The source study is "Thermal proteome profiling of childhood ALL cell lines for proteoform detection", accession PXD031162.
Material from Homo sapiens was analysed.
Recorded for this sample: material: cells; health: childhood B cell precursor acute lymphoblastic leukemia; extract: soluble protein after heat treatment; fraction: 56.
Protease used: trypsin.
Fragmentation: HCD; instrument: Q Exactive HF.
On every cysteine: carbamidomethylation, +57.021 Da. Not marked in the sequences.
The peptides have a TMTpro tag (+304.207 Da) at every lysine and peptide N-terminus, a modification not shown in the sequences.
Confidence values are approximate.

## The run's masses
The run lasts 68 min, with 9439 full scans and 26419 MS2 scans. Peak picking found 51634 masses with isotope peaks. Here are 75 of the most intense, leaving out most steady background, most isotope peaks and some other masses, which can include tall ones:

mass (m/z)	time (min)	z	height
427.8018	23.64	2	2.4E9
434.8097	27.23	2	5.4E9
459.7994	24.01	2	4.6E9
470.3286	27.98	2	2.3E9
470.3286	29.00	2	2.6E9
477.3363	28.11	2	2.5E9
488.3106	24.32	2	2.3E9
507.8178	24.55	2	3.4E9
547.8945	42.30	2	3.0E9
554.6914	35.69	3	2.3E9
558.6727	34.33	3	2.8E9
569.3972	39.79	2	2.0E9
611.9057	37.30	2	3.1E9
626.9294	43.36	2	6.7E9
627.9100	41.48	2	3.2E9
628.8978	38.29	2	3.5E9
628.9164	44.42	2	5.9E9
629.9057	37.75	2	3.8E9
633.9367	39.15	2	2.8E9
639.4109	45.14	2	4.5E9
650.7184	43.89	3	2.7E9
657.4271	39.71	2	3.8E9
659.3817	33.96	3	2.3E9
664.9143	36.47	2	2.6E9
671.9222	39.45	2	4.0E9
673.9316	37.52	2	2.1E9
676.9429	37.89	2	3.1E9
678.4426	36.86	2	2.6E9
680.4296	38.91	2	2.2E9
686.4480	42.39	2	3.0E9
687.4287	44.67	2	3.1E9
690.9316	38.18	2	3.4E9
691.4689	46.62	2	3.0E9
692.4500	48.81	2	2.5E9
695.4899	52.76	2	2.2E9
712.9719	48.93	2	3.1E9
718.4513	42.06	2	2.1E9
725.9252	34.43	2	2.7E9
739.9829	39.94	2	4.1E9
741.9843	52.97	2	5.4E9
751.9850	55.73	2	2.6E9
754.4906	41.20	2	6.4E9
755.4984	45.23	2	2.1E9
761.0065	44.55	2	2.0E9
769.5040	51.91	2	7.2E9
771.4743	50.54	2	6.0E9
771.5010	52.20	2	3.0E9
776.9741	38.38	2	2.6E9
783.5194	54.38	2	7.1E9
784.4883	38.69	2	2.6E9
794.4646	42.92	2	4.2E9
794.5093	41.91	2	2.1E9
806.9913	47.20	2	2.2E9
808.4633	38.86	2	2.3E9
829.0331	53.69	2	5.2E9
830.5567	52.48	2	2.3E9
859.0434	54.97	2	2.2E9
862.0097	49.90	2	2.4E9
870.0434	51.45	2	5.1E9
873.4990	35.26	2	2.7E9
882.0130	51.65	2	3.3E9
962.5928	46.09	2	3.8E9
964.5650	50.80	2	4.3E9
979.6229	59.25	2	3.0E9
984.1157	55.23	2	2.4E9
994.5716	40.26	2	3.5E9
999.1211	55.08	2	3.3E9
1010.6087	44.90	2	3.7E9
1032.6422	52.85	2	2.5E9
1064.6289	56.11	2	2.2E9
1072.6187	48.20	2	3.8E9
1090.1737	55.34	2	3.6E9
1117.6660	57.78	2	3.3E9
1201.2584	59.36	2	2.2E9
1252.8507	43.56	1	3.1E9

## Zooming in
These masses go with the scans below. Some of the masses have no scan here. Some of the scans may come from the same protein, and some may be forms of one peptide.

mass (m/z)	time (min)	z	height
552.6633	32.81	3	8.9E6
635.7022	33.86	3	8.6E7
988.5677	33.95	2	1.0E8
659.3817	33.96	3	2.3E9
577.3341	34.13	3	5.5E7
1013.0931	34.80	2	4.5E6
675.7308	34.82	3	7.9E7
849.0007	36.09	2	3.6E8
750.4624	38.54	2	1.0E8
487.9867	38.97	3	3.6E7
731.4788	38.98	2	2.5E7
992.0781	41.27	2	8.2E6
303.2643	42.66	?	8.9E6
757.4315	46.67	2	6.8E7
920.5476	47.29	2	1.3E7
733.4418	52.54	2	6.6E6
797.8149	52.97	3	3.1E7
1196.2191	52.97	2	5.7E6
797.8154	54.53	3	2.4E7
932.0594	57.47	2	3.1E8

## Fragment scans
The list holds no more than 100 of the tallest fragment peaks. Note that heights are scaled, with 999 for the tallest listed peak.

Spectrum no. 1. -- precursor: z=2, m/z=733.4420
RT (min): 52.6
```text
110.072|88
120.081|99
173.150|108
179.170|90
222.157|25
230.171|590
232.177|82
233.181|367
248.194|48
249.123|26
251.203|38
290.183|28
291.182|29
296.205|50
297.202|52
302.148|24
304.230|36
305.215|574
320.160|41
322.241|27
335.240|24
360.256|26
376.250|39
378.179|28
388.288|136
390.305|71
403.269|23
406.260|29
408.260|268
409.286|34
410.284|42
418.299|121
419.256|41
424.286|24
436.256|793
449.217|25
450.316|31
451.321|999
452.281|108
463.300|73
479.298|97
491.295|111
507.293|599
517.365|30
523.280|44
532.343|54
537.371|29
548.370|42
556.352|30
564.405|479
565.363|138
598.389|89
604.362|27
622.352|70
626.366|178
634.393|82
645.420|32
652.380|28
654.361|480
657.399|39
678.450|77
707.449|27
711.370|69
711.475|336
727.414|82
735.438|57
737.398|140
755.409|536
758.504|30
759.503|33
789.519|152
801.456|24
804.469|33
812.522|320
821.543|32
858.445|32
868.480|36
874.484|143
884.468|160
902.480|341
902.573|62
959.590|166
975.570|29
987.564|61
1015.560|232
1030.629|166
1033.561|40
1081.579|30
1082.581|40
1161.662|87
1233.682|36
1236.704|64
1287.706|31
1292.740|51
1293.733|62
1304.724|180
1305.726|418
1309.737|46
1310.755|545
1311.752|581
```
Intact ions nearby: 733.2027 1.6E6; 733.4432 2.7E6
Sequences that fit:
#1 MAFTFLK 99%
Protein: Phosphoglycerate kinase 1 (PGK1, P00558)
Matched peaks: 120.08 is imm. F, 249.12 is internal FT, 302.15 is internal AFT-H2O, 305.22 is whole tag, 320.16 is internal AFT, 408.26 is a1, 436.26 is b1, 451.32 is y1, 479.30 is a2, 507.29 is b2, 564.41 is y2, 626.37 is a3, 654.36 is b3, 711.48 is y3, 727.41 is a4, 737.40 is b4-H2O, 755.41 is b4, 812.52 is y4, 874.48 is a5, 884.47 is b5-H2O, 902.48 is b5, 959.59 is y5, 987.56 is a6, 1015.56 is b6, 1030.63 is y6

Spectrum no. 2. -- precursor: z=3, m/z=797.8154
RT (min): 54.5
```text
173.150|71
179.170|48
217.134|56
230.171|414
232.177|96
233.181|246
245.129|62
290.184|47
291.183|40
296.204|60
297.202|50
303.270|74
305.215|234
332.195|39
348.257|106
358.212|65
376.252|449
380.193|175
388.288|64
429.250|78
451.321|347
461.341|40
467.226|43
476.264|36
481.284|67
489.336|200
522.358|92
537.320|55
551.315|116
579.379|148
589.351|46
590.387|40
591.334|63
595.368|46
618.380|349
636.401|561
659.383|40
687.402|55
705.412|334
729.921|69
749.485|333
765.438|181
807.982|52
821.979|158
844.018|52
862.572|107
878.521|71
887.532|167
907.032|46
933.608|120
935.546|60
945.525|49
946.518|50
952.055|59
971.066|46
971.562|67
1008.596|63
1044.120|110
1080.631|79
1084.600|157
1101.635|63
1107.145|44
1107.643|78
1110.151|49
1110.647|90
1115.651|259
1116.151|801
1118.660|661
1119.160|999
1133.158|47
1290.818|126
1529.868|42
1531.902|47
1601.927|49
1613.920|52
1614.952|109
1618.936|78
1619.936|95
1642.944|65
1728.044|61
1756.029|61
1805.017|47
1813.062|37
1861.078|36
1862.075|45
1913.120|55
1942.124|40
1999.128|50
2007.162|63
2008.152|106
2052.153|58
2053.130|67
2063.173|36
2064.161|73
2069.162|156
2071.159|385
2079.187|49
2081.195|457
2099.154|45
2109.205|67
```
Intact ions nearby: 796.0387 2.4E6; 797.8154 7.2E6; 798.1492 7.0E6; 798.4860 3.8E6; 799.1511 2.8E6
Sequences that fit:
#1 ALESPE(me)RPFLAILGGAK 85%
Protein: Phosphoglycerate kinase 1 (PGK1, P00558)
Matched peaks: 305.22 is whole tag, 332.20 is internal FLA, 348.26 is a1, 358.21 is internal PFL, 376.25 is b1, 429.25 is internal PFLA, 451.32 is y1, 461.34 is a2, 489.34 is b2, 522.36 is y2, 551.32 is b7^2+, 579.38 is y3, 590.39 is a3, 591.33 is b8-NH3^2+, 618.38 is b3, 636.40 is y4, 687.40 is b4-H2O, 705.41 is b4, 729.92 is b10^2+, 749.49 is y5, 765.44 is b11^2+, 821.98 is b12^2+, 844.02 is y13^2+, 862.57 is y6, 878.52 is b13^2+, 887.53 is y14^2+, 907.03 is b14^2+, 933.61 is y7, 935.55 is b15^2+, 945.53 is b6, 952.06 is y15^2+, 971.07 is b16^2+, 971.56 is b16^2+ 13C, 1008.60 is y16^2+, 1084.60 is b7-NH3, 1290.82 is y10, 1529.87 is b11, 1614.95 is a12, 1642.94 is b12, 1728.04 is a13, 1756.03 is b13, 1813.06 is b14

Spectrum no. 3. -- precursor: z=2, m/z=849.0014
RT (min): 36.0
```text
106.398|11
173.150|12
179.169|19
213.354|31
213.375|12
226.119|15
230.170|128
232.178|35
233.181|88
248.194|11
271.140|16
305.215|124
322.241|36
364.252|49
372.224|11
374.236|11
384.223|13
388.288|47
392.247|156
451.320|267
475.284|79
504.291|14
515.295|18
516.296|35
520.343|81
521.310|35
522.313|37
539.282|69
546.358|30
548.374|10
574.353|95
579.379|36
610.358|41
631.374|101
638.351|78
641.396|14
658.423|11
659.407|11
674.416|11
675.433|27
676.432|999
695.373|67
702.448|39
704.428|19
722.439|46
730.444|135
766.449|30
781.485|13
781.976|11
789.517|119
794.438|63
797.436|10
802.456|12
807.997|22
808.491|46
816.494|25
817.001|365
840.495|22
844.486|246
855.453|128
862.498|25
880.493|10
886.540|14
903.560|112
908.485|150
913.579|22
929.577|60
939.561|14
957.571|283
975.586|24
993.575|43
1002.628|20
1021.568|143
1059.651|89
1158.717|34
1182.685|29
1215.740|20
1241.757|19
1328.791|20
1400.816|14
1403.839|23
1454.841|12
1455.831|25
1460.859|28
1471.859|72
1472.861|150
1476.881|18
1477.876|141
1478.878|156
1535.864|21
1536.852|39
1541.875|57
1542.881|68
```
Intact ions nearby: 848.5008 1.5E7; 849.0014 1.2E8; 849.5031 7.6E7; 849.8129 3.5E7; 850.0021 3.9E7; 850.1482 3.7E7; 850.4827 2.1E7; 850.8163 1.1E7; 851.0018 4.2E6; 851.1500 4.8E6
Sequences that fit:
#1 SM(ox)VGVNLPQK 99%
Protein: Phosphoglycerate kinase 1 (PGK1, P00558)
Matched peaks: 226.12 is internal PQ, 271.14 is internal GVN, 305.22 is whole tag, 364.25 is a1, 384.22 is internal GVNL, 392.25 is b1, 451.32 is y1, 475.28 is b2-CH4SO, 539.28 is b2, 574.35 is b3-CH4SO, 579.38 is y2, 610.36 is a3, 631.37 is b4-CH4SO, 638.35 is b3, 658.42 is y3-H2O, 659.41 is y3-NH3, 676.43 is y3, 695.37 is b4, 730.44 is b5-CH4SO, 766.45 is a5, 789.52 is y4, 794.44 is b5, 817.00 is prec-CH4SO^2+, 840.50 is prec-NH3^2+, 844.49 is b6-CH4SO, 880.49 is a6, 886.54 is y5-NH3, 903.56 is y5, 908.49 is b6, 957.57 is b7-CH4SO, 993.58 is a7, 1002.63 is y6, 1021.57 is b7, 1059.65 is y7, 1158.72 is y8, 1182.69 is b9-CH4SO, 1241.76 is y9-CH4SO

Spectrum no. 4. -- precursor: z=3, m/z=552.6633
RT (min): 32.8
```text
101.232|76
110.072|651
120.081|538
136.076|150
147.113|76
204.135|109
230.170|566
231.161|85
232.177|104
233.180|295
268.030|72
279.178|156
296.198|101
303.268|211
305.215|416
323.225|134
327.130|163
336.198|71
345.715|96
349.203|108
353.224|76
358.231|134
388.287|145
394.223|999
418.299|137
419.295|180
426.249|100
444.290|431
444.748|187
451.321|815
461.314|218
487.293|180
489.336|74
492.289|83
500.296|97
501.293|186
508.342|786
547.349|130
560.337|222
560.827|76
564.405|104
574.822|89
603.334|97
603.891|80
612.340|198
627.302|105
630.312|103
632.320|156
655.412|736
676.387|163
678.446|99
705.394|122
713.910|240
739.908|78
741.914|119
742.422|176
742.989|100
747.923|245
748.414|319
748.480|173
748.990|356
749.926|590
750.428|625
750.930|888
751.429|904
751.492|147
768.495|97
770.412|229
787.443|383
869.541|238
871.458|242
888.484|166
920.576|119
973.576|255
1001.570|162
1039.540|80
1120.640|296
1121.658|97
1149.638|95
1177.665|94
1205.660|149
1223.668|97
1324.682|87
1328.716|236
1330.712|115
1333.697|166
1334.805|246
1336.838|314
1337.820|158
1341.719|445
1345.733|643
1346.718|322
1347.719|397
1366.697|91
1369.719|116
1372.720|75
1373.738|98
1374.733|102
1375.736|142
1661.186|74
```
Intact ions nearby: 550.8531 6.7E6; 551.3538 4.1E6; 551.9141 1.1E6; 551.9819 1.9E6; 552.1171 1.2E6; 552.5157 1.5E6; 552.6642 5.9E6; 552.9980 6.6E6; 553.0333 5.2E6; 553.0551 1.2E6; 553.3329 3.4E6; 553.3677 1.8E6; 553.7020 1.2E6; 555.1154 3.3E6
Sequences that fit:
#1 RPGGDTIFGK 99%
Protein: Adenosine 5'-monophosphoramidase HINT1 (HINT1, P49773)
Matched peaks: 120.08 is imm. F, 231.16 is b1^2+, 305.22 is whole tag, 327.13 is internal PGGD, 394.22 is b5^2+, 444.75 is b6^2+, 451.32 is y1, 461.31 is b1, 492.29 is b7-H2O^2+, 501.29 is b7^2+, 508.34 is y2, 574.82 is b8^2+, 603.33 is b9^2+, 655.41 is y3, 768.50 is y4, 770.41 is b5-NH3, 787.44 is b5, 869.54 is y5, 871.46 is b6-NH3, 888.48 is b6, 973.58 is a7, 1001.57 is b7, 1177.67 is y9-H2O, 1205.66 is b9

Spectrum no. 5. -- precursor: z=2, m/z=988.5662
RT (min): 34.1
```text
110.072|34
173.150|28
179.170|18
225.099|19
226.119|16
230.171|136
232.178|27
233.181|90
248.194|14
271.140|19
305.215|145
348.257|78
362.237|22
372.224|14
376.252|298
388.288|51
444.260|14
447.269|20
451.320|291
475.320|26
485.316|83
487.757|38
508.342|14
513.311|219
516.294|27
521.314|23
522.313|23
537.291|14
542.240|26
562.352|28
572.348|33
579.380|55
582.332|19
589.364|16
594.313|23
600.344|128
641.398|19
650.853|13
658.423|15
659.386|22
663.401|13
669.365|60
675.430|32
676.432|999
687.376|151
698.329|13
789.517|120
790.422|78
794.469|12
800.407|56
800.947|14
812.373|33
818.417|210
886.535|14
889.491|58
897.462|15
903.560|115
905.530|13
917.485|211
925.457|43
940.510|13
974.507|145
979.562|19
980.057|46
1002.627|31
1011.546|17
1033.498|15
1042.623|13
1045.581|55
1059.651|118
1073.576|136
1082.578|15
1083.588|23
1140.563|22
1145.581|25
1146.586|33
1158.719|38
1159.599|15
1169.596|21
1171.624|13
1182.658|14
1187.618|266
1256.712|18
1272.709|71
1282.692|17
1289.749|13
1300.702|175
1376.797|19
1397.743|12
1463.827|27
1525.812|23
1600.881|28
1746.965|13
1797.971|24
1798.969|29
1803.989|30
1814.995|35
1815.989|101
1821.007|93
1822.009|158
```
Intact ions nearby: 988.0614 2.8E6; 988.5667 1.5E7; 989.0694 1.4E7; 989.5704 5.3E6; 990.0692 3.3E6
Against scan 3, the neutral mass is about 279.13 Da heavier. Shared peaks include that scan's y1, y2, y3, y4, y5, y6, y7 and y8. Shifted by that mass: that scan's b2 to 818.42 (b5 here), b3 to 917.49 (b6 here), b4 to 974.51 (b7 here), b5 to 1073.58 (b8 here), b6 to 1187.62 (b9 here).
Sequences that fit:
#1 AHSSMVGVNLPQK 99%
Protein: Phosphoglycerate kinase 1 (PGK1, P00558)
Matched peaks: 110.07 is imm. H, 225.10 is internal HS, 226.12 is internal PQ, 271.14 is internal GVN, 305.22 is whole tag, 348.26 is a1, 376.25 is b1, 451.32 is y1, 485.32 is a2, 487.76 is b7^2+, 513.31 is b2, 537.29 is b8^2+, 562.35 is y2-NH3, 572.35 is a3, 579.38 is y2, 582.33 is b3-H2O, 594.31 is b9^2+, 600.34 is b3, 650.85 is b10^2+, 658.42 is y3-H2O, 669.37 is b4-H2O, 676.43 is y3, 687.38 is b4, 789.52 is y4, 790.42 is a5, 800.41 is b5-H2O, 800.95 is y12^2+, 818.42 is b5, 886.54 is y5-NH3, 889.49 is a6, 903.56 is y5, 917.49 is b6, 974.51 is b7, 979.56 is prec-H2O^2+, 980.06 is prec-NH3^2+, 1002.63 is y6, 1042.62 is y7-NH3, 1045.58 is a8, 1059.65 is y7, 1073.58 is b8, 1158.72 is y8, 1187.62 is b9, 1272.71 is a10, 1282.69 is b10-H2O, 1289.75 is y9, 1300.70 is b10, 1376.80 is y10, 1397.74 is b11, 1463.83 is y11, 1525.81 is b12, 1600.88 is y12

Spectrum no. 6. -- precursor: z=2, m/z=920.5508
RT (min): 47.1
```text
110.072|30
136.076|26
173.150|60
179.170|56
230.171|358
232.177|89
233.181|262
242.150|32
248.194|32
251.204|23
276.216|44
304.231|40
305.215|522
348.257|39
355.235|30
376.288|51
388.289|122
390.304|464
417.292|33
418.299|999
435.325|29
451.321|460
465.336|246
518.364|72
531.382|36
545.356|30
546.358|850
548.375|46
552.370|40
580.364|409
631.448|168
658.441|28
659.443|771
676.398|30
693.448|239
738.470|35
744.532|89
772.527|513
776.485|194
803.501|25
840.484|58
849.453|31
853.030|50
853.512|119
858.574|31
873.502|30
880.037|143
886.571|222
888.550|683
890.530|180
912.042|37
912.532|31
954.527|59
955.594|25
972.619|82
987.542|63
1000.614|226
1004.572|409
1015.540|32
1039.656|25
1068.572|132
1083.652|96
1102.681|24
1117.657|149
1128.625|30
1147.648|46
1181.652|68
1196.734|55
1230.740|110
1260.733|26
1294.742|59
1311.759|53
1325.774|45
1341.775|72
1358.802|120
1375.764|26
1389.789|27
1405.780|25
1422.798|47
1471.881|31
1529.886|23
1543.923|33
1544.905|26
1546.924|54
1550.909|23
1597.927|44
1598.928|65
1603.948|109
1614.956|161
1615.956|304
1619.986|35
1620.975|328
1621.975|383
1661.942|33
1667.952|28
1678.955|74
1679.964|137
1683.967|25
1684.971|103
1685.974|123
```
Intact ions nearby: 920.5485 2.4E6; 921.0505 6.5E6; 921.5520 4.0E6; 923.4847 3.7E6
Sequences that fit: no reliable match

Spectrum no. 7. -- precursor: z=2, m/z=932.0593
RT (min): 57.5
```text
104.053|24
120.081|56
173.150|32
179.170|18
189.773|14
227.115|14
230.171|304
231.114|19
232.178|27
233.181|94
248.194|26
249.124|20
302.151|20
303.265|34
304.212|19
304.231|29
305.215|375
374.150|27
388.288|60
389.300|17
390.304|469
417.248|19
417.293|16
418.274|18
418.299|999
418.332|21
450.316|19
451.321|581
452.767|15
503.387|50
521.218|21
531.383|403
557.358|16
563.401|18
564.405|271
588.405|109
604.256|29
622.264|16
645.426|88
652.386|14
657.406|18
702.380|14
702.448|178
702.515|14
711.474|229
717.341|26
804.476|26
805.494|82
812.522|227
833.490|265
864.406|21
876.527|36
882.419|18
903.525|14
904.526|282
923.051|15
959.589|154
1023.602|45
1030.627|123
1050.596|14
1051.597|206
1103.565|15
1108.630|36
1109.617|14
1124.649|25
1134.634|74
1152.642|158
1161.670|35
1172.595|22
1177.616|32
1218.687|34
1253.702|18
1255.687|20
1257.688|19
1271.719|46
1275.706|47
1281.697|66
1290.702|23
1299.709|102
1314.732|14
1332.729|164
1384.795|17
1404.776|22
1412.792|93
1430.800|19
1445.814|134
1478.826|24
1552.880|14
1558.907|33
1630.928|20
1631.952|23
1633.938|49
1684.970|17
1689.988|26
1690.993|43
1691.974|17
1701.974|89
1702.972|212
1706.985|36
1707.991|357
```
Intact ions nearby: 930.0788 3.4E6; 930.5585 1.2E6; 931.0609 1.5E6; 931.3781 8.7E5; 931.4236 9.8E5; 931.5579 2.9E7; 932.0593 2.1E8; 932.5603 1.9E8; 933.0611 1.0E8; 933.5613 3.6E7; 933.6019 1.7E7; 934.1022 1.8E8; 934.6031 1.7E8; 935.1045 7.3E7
Relative to scan 1, the neutral mass is about 397.23 Da heavier. Shared peaks include scan 1's y1, y2, y3, y4, y5 and y6. Moved by the same mass: scan 1's b1 to 833.49 (b6 here), b2 to 904.53 (b7 here), b3 to 1051.60 (b8 here), b4 to 1152.64 (b9 here), b5 to 1299.71 (b10 here).
Sequences that fit:
#1 IIGGGMAFTFLK 99%
Protein: Phosphoglycerate kinase 1 (PGK1, P00558)
Matched peaks: 104.05 is imm. M, 120.08 is imm. F, 231.11 is internal FT-H2O, 249.12 is internal FT, 305.22 is whole tag, 390.30 is a1, 418.30 is b1, 451.32 is y1, 503.39 is a2, 531.38 is b2, 564.41 is y2, 588.41 is b3, 645.43 is b4, 702.45 is b5, 711.47 is y3, 805.49 is a6, 812.52 is y4, 833.49 is b6, 876.53 is a7, 904.53 is b7, 923.05 is prec-H2O^2+, 959.59 is y5, 1023.60 is a8, 1030.63 is y6, 1051.60 is b8, 1124.65 is a9, 1134.63 is b9-H2O, 1152.64 is b9, 1161.67 is y7, 1218.69 is y8, 1271.72 is a10, 1275.71 is y9, 1281.70 is b10-H2O, 1299.71 is b10, 1314.73 is y10-H2O, 1332.73 is y10, 1384.80 is a11, 1412.79 is b11, 1445.81 is y11

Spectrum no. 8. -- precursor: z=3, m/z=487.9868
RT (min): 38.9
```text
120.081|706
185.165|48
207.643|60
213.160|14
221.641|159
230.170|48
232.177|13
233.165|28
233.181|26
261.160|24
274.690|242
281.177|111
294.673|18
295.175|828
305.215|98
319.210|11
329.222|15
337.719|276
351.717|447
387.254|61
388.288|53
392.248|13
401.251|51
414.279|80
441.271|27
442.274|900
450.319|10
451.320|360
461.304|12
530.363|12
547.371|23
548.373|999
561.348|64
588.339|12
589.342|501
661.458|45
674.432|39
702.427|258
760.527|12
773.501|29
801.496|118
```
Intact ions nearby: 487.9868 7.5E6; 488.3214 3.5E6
Sequences that fit:
#1 HFLVIPK 98%
Protein: Adenosine 5'-monophosphoramidase HINT1 (HINT1, P49773) (or a close relative)
Matched peaks: 120.08 is imm. F, 185.17 is internal LV-CO, 213.16 is internal LV, 221.64 is b1^2+, 233.17 is internal FL-CO, 261.16 is internal FL, 274.69 is y2^2+, 295.18 is b2^2+, 305.22 is whole tag, 351.72 is b3^2+, 392.25 is b4-H2O^2+, 401.25 is b4^2+, 414.28 is a1, 442.27 is b1, 451.32 is y1, 530.36 is y2-H2O, 548.37 is y2, 561.35 is a2, 589.34 is b2, 661.46 is y3, 674.43 is a3, 702.43 is b3, 760.53 is y4, 773.50 is a4, 801.50 is b4

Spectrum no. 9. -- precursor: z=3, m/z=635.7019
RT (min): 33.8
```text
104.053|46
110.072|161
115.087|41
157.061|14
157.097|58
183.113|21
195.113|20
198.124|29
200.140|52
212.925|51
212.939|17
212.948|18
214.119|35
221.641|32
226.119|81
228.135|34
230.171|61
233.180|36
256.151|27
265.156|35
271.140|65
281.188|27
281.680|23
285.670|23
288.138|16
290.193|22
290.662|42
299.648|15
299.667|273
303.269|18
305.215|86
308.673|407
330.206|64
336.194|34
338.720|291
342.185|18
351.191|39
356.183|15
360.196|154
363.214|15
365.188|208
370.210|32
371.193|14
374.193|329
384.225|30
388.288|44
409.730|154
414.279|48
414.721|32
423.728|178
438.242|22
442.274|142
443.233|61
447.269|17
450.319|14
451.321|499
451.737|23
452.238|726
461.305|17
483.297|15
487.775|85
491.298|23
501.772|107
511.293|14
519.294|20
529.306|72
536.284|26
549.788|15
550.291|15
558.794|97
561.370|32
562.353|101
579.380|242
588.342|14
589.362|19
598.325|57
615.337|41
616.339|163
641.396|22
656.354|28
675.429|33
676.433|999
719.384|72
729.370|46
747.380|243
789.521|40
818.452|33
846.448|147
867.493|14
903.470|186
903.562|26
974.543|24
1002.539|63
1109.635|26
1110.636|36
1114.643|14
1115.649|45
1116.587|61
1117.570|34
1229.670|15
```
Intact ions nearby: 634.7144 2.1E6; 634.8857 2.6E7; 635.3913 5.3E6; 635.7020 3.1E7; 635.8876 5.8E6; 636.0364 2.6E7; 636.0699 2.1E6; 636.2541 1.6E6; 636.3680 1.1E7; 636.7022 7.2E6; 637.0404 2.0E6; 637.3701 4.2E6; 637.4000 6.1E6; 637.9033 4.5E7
Compared with scan 5, this peptide measures about 71.03 Da lighter. The peaks in common include that scan's y1, y2, y3, y4 and y5. Shifted by that mass: scan 5's b2 to 442.27 (b1 here), b3 to 529.31 (b2 here), b4 to 616.34 (b3 here), b5 to 747.38 (b4 here), b6 to 846.45 (b5 here).
Sequences that fit:
#1 HSSMVGVNLPQK 99%
Protein: Phosphoglycerate kinase 1 (PGK1, P00558)
Matched peaks: 104.05 is imm. M, 110.07 is imm. H, 157.10 is internal VG, 198.12 is internal PQ-CO, 200.14 is internal NL-CO, 214.12 is internal VN, 221.64 is b1^2+, 226.12 is internal PQ, 228.14 is internal NL, 256.15 is b2-H2O^2+, 265.16 is b2^2+, 271.14 is internal GVN, 281.68 is y2-NH3^2+, 288.14 is internal MVG, 290.19 is y2^2+, 299.67 is b3-H2O^2+, 305.22 is whole tag, 308.67 is b3^2+, 330.21 is y3-NH3^2+, 338.72 is y3^2+, 365.19 is b4-H2O^2+, 370.21 is internal VGVN, 374.19 is b4^2+, 384.23 is internal GVNL, 414.28 is a1, 414.72 is b5-H2O^2+, 423.73 is b5^2+, 442.27 is b1, 443.23 is b6-H2O^2+, 451.32 is y1, 452.24 is b6^2+, 501.77 is b7^2+, 511.29 is b2-H2O, 529.31 is b2, 549.79 is b8-H2O^2+, 550.29 is b8-H2O^2+ 13C, 558.79 is b8^2+, 561.37 is y2-H2O, 562.35 is y2-NH3, 579.38 is y2, 588.34 is a3, 598.33 is b3-H2O, 615.34 is b9^2+, 616.34 is b3, 676.43 is y3, 719.38 is b11-NH3^2+, 729.37 is b4-H2O, 747.38 is b4, 789.52 is y4, 818.45 is a5, 846.45 is b5, 903.47 is b6, 903.56 is y5, 974.54 is a7, 1002.54 is b7, 1116.59 is b8, 1229.67 is b9

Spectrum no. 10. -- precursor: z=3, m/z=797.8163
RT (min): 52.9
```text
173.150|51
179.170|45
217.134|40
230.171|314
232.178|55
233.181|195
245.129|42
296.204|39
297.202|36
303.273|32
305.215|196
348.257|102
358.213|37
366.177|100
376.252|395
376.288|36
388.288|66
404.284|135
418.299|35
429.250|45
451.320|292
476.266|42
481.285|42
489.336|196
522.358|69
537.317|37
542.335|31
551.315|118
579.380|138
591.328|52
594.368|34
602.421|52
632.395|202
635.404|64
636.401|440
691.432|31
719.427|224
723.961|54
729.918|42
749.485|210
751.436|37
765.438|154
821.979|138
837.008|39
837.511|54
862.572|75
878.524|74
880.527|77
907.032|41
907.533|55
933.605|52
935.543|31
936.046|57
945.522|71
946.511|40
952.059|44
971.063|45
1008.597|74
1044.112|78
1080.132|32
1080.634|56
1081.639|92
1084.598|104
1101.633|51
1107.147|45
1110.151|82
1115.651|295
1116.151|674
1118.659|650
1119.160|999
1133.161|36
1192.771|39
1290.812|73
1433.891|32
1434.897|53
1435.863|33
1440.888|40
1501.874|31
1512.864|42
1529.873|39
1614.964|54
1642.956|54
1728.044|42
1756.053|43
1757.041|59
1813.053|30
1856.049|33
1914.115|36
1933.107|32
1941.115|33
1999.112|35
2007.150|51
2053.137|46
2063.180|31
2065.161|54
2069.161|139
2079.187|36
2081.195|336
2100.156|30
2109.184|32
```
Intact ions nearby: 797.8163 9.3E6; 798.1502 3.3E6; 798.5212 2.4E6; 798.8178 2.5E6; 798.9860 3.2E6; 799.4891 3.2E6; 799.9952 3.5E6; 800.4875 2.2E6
The same precursor as scan 2, but 2 min earlier. A modification may sit on another residue here, which would move the fragments between the two sites. Recurring here: that scan's y3, y4, y5, y6, y7, y10, y15^2+ and y16^2+.
Sequences that fit:
#1 ALE(me)SPERPFLAILGGAK 90%
Protein: Phosphoglycerate kinase 1 (PGK1, P00558)
Matched peaks: 305.22 is whole tag, 348.26 is a1, 358.21 is internal PFL, 376.25 is b1, 429.25 is internal PFLA, 451.32 is y1, 489.34 is b2, 522.36 is y2, 542.34 is internal PFLAI, 551.32 is b7^2+, 579.38 is y3, 591.33 is b8-NH3^2+, 632.40 is b3, 636.40 is y4, 691.43 is a4, 719.43 is b4, 723.96 is y11^2+, 729.92 is b10^2+, 749.49 is y5, 765.44 is b11^2+, 821.98 is b12^2+, 837.01 is y13^2+, 837.51 is y13^2+ 13C, 862.57 is y6, 878.52 is b13^2+, 880.53 is y14^2+, 907.03 is b14^2+, 907.53 is b14^2+ 13C, 933.61 is y7, 935.54 is b15^2+, 936.05 is b15^2+ 13C, 945.52 is b6, 952.06 is y15^2+, 971.06 is b16^2+, 1008.60 is y16^2+, 1084.60 is b7-NH3, 1101.63 is b7, 1290.81 is y10, 1501.87 is a11, 1529.87 is b11, 1614.96 is a12, 1642.96 is b12, 1813.05 is b14, 1941.12 is b16

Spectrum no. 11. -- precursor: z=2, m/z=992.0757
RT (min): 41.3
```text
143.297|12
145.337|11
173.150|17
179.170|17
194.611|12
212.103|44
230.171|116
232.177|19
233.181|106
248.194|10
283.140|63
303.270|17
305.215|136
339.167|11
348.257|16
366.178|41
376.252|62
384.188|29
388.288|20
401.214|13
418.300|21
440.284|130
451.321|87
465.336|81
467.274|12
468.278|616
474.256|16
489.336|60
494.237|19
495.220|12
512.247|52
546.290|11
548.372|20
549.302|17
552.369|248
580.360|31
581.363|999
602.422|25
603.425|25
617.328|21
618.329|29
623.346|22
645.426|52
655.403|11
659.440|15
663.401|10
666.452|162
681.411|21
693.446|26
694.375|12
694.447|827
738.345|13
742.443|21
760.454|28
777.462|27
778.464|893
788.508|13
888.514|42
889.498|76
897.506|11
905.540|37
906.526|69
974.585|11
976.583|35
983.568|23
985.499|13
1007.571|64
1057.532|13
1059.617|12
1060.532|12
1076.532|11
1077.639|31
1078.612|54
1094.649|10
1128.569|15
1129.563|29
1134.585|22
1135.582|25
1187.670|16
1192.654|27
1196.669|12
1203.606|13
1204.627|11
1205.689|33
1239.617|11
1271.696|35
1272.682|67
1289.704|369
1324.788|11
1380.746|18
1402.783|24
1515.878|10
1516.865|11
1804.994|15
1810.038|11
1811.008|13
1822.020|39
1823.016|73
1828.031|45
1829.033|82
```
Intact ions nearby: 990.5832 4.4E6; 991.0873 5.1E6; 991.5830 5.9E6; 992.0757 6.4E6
Sequences that fit: unassigned

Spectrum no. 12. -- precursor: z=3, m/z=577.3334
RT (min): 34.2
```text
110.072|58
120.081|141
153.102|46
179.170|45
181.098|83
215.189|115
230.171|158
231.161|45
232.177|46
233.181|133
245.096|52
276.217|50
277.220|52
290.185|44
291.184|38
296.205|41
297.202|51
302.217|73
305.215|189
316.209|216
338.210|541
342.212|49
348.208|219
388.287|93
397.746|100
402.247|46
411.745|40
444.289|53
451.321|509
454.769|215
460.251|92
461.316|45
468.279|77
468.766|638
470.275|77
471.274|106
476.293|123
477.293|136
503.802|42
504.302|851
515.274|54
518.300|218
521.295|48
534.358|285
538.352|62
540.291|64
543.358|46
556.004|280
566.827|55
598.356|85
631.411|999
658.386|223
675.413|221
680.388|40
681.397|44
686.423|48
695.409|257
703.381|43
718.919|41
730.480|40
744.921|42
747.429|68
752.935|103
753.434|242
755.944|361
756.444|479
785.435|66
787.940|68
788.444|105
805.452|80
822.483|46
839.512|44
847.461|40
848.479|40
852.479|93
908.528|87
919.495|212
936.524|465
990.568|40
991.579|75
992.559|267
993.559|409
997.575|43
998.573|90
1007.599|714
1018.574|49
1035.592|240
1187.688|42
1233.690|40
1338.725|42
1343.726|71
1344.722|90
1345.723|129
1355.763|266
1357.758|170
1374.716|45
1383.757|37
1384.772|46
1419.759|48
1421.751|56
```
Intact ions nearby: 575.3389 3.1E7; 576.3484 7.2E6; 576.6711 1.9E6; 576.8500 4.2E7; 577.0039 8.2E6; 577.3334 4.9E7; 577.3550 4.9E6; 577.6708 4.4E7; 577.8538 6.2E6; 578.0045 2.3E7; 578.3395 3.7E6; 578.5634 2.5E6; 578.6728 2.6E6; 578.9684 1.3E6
Sequences that fit:
#1 RVDFNVPM(ox)K 90%
Protein: Phosphoglycerate kinase 1 (PGK1, P00558) (or a close relative)
Matched peaks: 120.08 is imm. F, 231.16 is b1^2+, 305.22 is whole tag, 316.21 is y3-CH4SO^2+, 338.21 is b3^2+, 348.21 is y3^2+, 397.75 is y4^2+, 411.75 is b4^2+, 451.32 is y1, 454.77 is y5^2+, 460.25 is b5-NH3^2+, 461.32 is b1, 468.77 is b5^2+, 518.30 is b6^2+, 534.36 is y2-CH4SO, 543.36 is b2-NH3, 556.00 is prec-CH4SO^3+, 566.83 is b7^2+, 598.36 is y2, 631.41 is y3-CH4SO, 658.39 is b3-NH3, 675.41 is b3, 695.41 is y3, 730.48 is y4-CH4SO, 805.45 is b4-NH3, 822.48 is b4, 908.53 is y5, 919.50 is b5-NH3, 936.52 is b5, 1007.60 is a6, 1018.57 is b6-NH3, 1035.59 is b6

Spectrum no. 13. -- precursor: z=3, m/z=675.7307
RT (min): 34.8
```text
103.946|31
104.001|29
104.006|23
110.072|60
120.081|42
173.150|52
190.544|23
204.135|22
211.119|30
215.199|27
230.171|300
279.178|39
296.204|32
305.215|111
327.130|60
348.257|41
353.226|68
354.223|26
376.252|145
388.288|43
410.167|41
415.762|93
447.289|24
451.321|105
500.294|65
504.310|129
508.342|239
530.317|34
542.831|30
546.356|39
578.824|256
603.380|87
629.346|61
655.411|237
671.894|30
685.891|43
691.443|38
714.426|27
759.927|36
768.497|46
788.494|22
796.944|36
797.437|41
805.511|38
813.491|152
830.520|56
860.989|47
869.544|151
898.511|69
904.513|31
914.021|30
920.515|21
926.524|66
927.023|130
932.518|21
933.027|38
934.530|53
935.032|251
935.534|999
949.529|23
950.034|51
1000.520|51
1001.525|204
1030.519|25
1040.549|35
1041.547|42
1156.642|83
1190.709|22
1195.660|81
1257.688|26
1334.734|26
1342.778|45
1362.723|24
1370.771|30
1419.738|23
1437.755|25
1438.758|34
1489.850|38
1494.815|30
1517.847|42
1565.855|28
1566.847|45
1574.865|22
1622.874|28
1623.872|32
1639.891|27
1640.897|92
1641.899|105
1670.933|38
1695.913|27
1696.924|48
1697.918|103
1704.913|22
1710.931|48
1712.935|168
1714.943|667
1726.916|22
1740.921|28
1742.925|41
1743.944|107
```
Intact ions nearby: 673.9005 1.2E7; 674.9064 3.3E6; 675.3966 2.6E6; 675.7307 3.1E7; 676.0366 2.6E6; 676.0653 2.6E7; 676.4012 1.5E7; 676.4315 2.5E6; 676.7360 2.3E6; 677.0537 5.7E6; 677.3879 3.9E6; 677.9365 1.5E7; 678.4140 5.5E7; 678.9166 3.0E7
Relative to scan 4, this peptide measures about 369.20 Da heavier. The peaks in common include that scan's y1, y2, y3, y4 and y5. Moved by the same mass, divided by the ion's charge: that scan's b1 to 830.52 (b5 here), b1^2+ to 415.76 (b5^2+ here), b5 to 1156.64 (b9 here), b5^2+ to 578.82 (b9^2+ here), b6 to 1257.69 (b10 here).
Sequences that fit:
#1 AQVARPGGDTIFGK 99%
Protein: Adenosine 5'-monophosphoramidase HINT1 (HINT1, P49773)
Matched peaks: 120.08 is imm. F, 305.22 is whole tag, 327.13 is internal PGGD, 348.26 is a1, 376.25 is b1, 415.76 is b5^2+, 451.32 is y1, 504.31 is b2, 508.34 is y2, 578.82 is b9^2+, 603.38 is b3, 629.35 is b10^2+, 655.41 is y3, 685.89 is b11^2+, 768.50 is y4, 813.49 is b5-NH3, 830.52 is b5, 869.54 is y5, 1156.64 is b9, 1195.66 is y9, 1257.69 is b10, 1334.73 is y10-NH3, 1342.78 is a11, 1370.77 is b11, 1489.85 is a12, 1517.85 is b12, 1574.87 is b13

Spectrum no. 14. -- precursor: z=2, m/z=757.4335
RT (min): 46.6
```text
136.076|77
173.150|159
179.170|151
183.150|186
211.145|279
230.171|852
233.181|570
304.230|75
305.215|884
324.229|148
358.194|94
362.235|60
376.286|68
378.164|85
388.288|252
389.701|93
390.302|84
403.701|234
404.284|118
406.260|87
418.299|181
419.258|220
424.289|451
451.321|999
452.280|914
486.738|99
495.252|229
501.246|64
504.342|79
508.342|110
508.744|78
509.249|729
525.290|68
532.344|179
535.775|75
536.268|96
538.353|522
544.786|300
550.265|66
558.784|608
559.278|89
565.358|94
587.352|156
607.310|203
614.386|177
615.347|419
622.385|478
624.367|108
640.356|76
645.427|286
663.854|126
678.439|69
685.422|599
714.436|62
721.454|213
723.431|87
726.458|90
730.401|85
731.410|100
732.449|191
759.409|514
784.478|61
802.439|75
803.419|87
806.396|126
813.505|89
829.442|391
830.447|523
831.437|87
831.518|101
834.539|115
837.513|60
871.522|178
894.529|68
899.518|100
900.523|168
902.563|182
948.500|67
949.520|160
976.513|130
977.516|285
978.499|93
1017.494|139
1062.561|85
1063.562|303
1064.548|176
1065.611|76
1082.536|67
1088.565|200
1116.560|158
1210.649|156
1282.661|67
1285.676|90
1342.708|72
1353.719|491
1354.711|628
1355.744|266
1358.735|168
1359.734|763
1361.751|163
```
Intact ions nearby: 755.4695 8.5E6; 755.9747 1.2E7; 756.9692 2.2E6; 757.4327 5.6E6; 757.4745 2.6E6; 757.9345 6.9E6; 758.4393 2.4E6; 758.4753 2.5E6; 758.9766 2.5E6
Sequences that fit:
#1 FYE(me)AFSK 85%
Protein: Heat shock protein HSP 90-beta (HSP90AB1, P08238)
Matched peaks: 136.08 is imm. Y, 305.22 is whole tag, 378.16 is internal YE(me)A, 424.29 is a1, 451.32 is y1, 452.28 is b1, 538.35 is y2, 587.35 is a2, 615.35 is b2, 685.42 is y3, 829.44 is b4, 899.52 is y5, 976.51 is b5

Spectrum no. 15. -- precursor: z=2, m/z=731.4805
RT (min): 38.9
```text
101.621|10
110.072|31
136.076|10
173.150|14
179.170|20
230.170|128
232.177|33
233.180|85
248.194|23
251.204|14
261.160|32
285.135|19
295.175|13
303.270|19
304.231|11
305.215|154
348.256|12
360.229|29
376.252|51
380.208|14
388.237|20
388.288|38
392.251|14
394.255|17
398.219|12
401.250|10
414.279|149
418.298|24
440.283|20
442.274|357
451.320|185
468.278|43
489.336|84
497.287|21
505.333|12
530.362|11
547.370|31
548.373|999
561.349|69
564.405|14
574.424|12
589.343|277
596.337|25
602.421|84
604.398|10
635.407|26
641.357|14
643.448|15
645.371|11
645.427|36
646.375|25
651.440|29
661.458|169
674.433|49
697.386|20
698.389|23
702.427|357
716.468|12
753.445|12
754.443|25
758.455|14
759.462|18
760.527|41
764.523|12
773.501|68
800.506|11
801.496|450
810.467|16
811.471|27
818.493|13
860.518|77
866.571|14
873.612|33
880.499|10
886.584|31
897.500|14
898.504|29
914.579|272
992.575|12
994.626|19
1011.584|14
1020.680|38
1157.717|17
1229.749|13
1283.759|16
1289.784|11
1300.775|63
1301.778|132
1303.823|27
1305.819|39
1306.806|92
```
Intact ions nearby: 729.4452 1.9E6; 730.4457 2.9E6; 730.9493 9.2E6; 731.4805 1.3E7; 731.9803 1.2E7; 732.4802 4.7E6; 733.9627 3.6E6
The same neutral mass as scan 8, in a different charge state and at about the same time. The peaks in common include scan 8's b2, b3, b4, b4^2+, y1, y2, y3 and y4.
Sequences that fit:
#1 HFLVIPK 99%
Protein: Adenosine 5'-monophosphoramidase HINT1 (HINT1, P49773) (or a close relative)
Matched peaks: 110.07 is imm. H, 261.16 is internal FL, 305.22 is whole tag, 360.23 is internal FLV, 392.25 is b4-H2O^2+, 401.25 is b4^2+, 414.28 is a1, 442.27 is b1, 451.32 is y1, 530.36 is y2-H2O, 548.37 is y2, 561.35 is a2, 589.34 is b2, 643.45 is y3-H2O, 661.46 is y3, 674.43 is a3, 702.43 is b3, 760.53 is y4, 773.50 is a4, 801.50 is b4, 873.61 is y5, 886.58 is a5, 914.58 is b5, 1020.68 is y6

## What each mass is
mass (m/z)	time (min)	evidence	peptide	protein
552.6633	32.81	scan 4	RPGGDTIFGK	HINT1
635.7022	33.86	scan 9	HSSMVGVNLPQK	PGK1
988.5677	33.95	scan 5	AHSSMVGVNLPQK	PGK1
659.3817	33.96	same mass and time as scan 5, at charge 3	AHSSMVGVNLPQK	PGK1
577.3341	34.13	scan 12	RVDFNVPM(ox)K	PGK1 (or a close relative)
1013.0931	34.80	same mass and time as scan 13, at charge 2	AQVARPGGDTIFGK	HINT1
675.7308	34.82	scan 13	AQVARPGGDTIFGK	HINT1
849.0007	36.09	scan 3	SM(ox)VGVNLPQK	PGK1
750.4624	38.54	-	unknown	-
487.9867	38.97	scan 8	HFLVIPK	HINT1 (or a close relative)
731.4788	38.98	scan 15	HFLVIPK	HINT1 (or a close relative)
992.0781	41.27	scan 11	unknown	-
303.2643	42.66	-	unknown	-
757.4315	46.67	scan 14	FYE(me)AFSK	HSP90AB1
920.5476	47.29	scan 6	unknown	-
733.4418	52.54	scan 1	MAFTFLK	PGK1
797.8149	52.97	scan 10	ALE(me)SPERPFLAILGGAK	PGK1
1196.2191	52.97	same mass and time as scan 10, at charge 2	ALE(me)SPERPFLAILGGAK	PGK1
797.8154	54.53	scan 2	ALESPE(me)RPFLAILGGAK	PGK1
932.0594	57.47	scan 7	IIGGGMAFTFLK	PGK1

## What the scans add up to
- Scans 1, 2, 3, 5, 7, 9, 10 and 12: 7 peptides of Phosphoglycerate kinase 1 (PGK1, P00558). These scans cover residues 22-30, 172-184, 200-216 and 235-246 of its 417 residues. 1 of the peptides could also come from a close relative.
- Scans 4, 8, 13 and 15: 3 peptides of Adenosine 5'-monophosphoramidase HINT1 (HINT1, P49773). These scans cover residues 8-21 and 51-57 of its 126 residues. 1 of the peptides could also come from a close relative.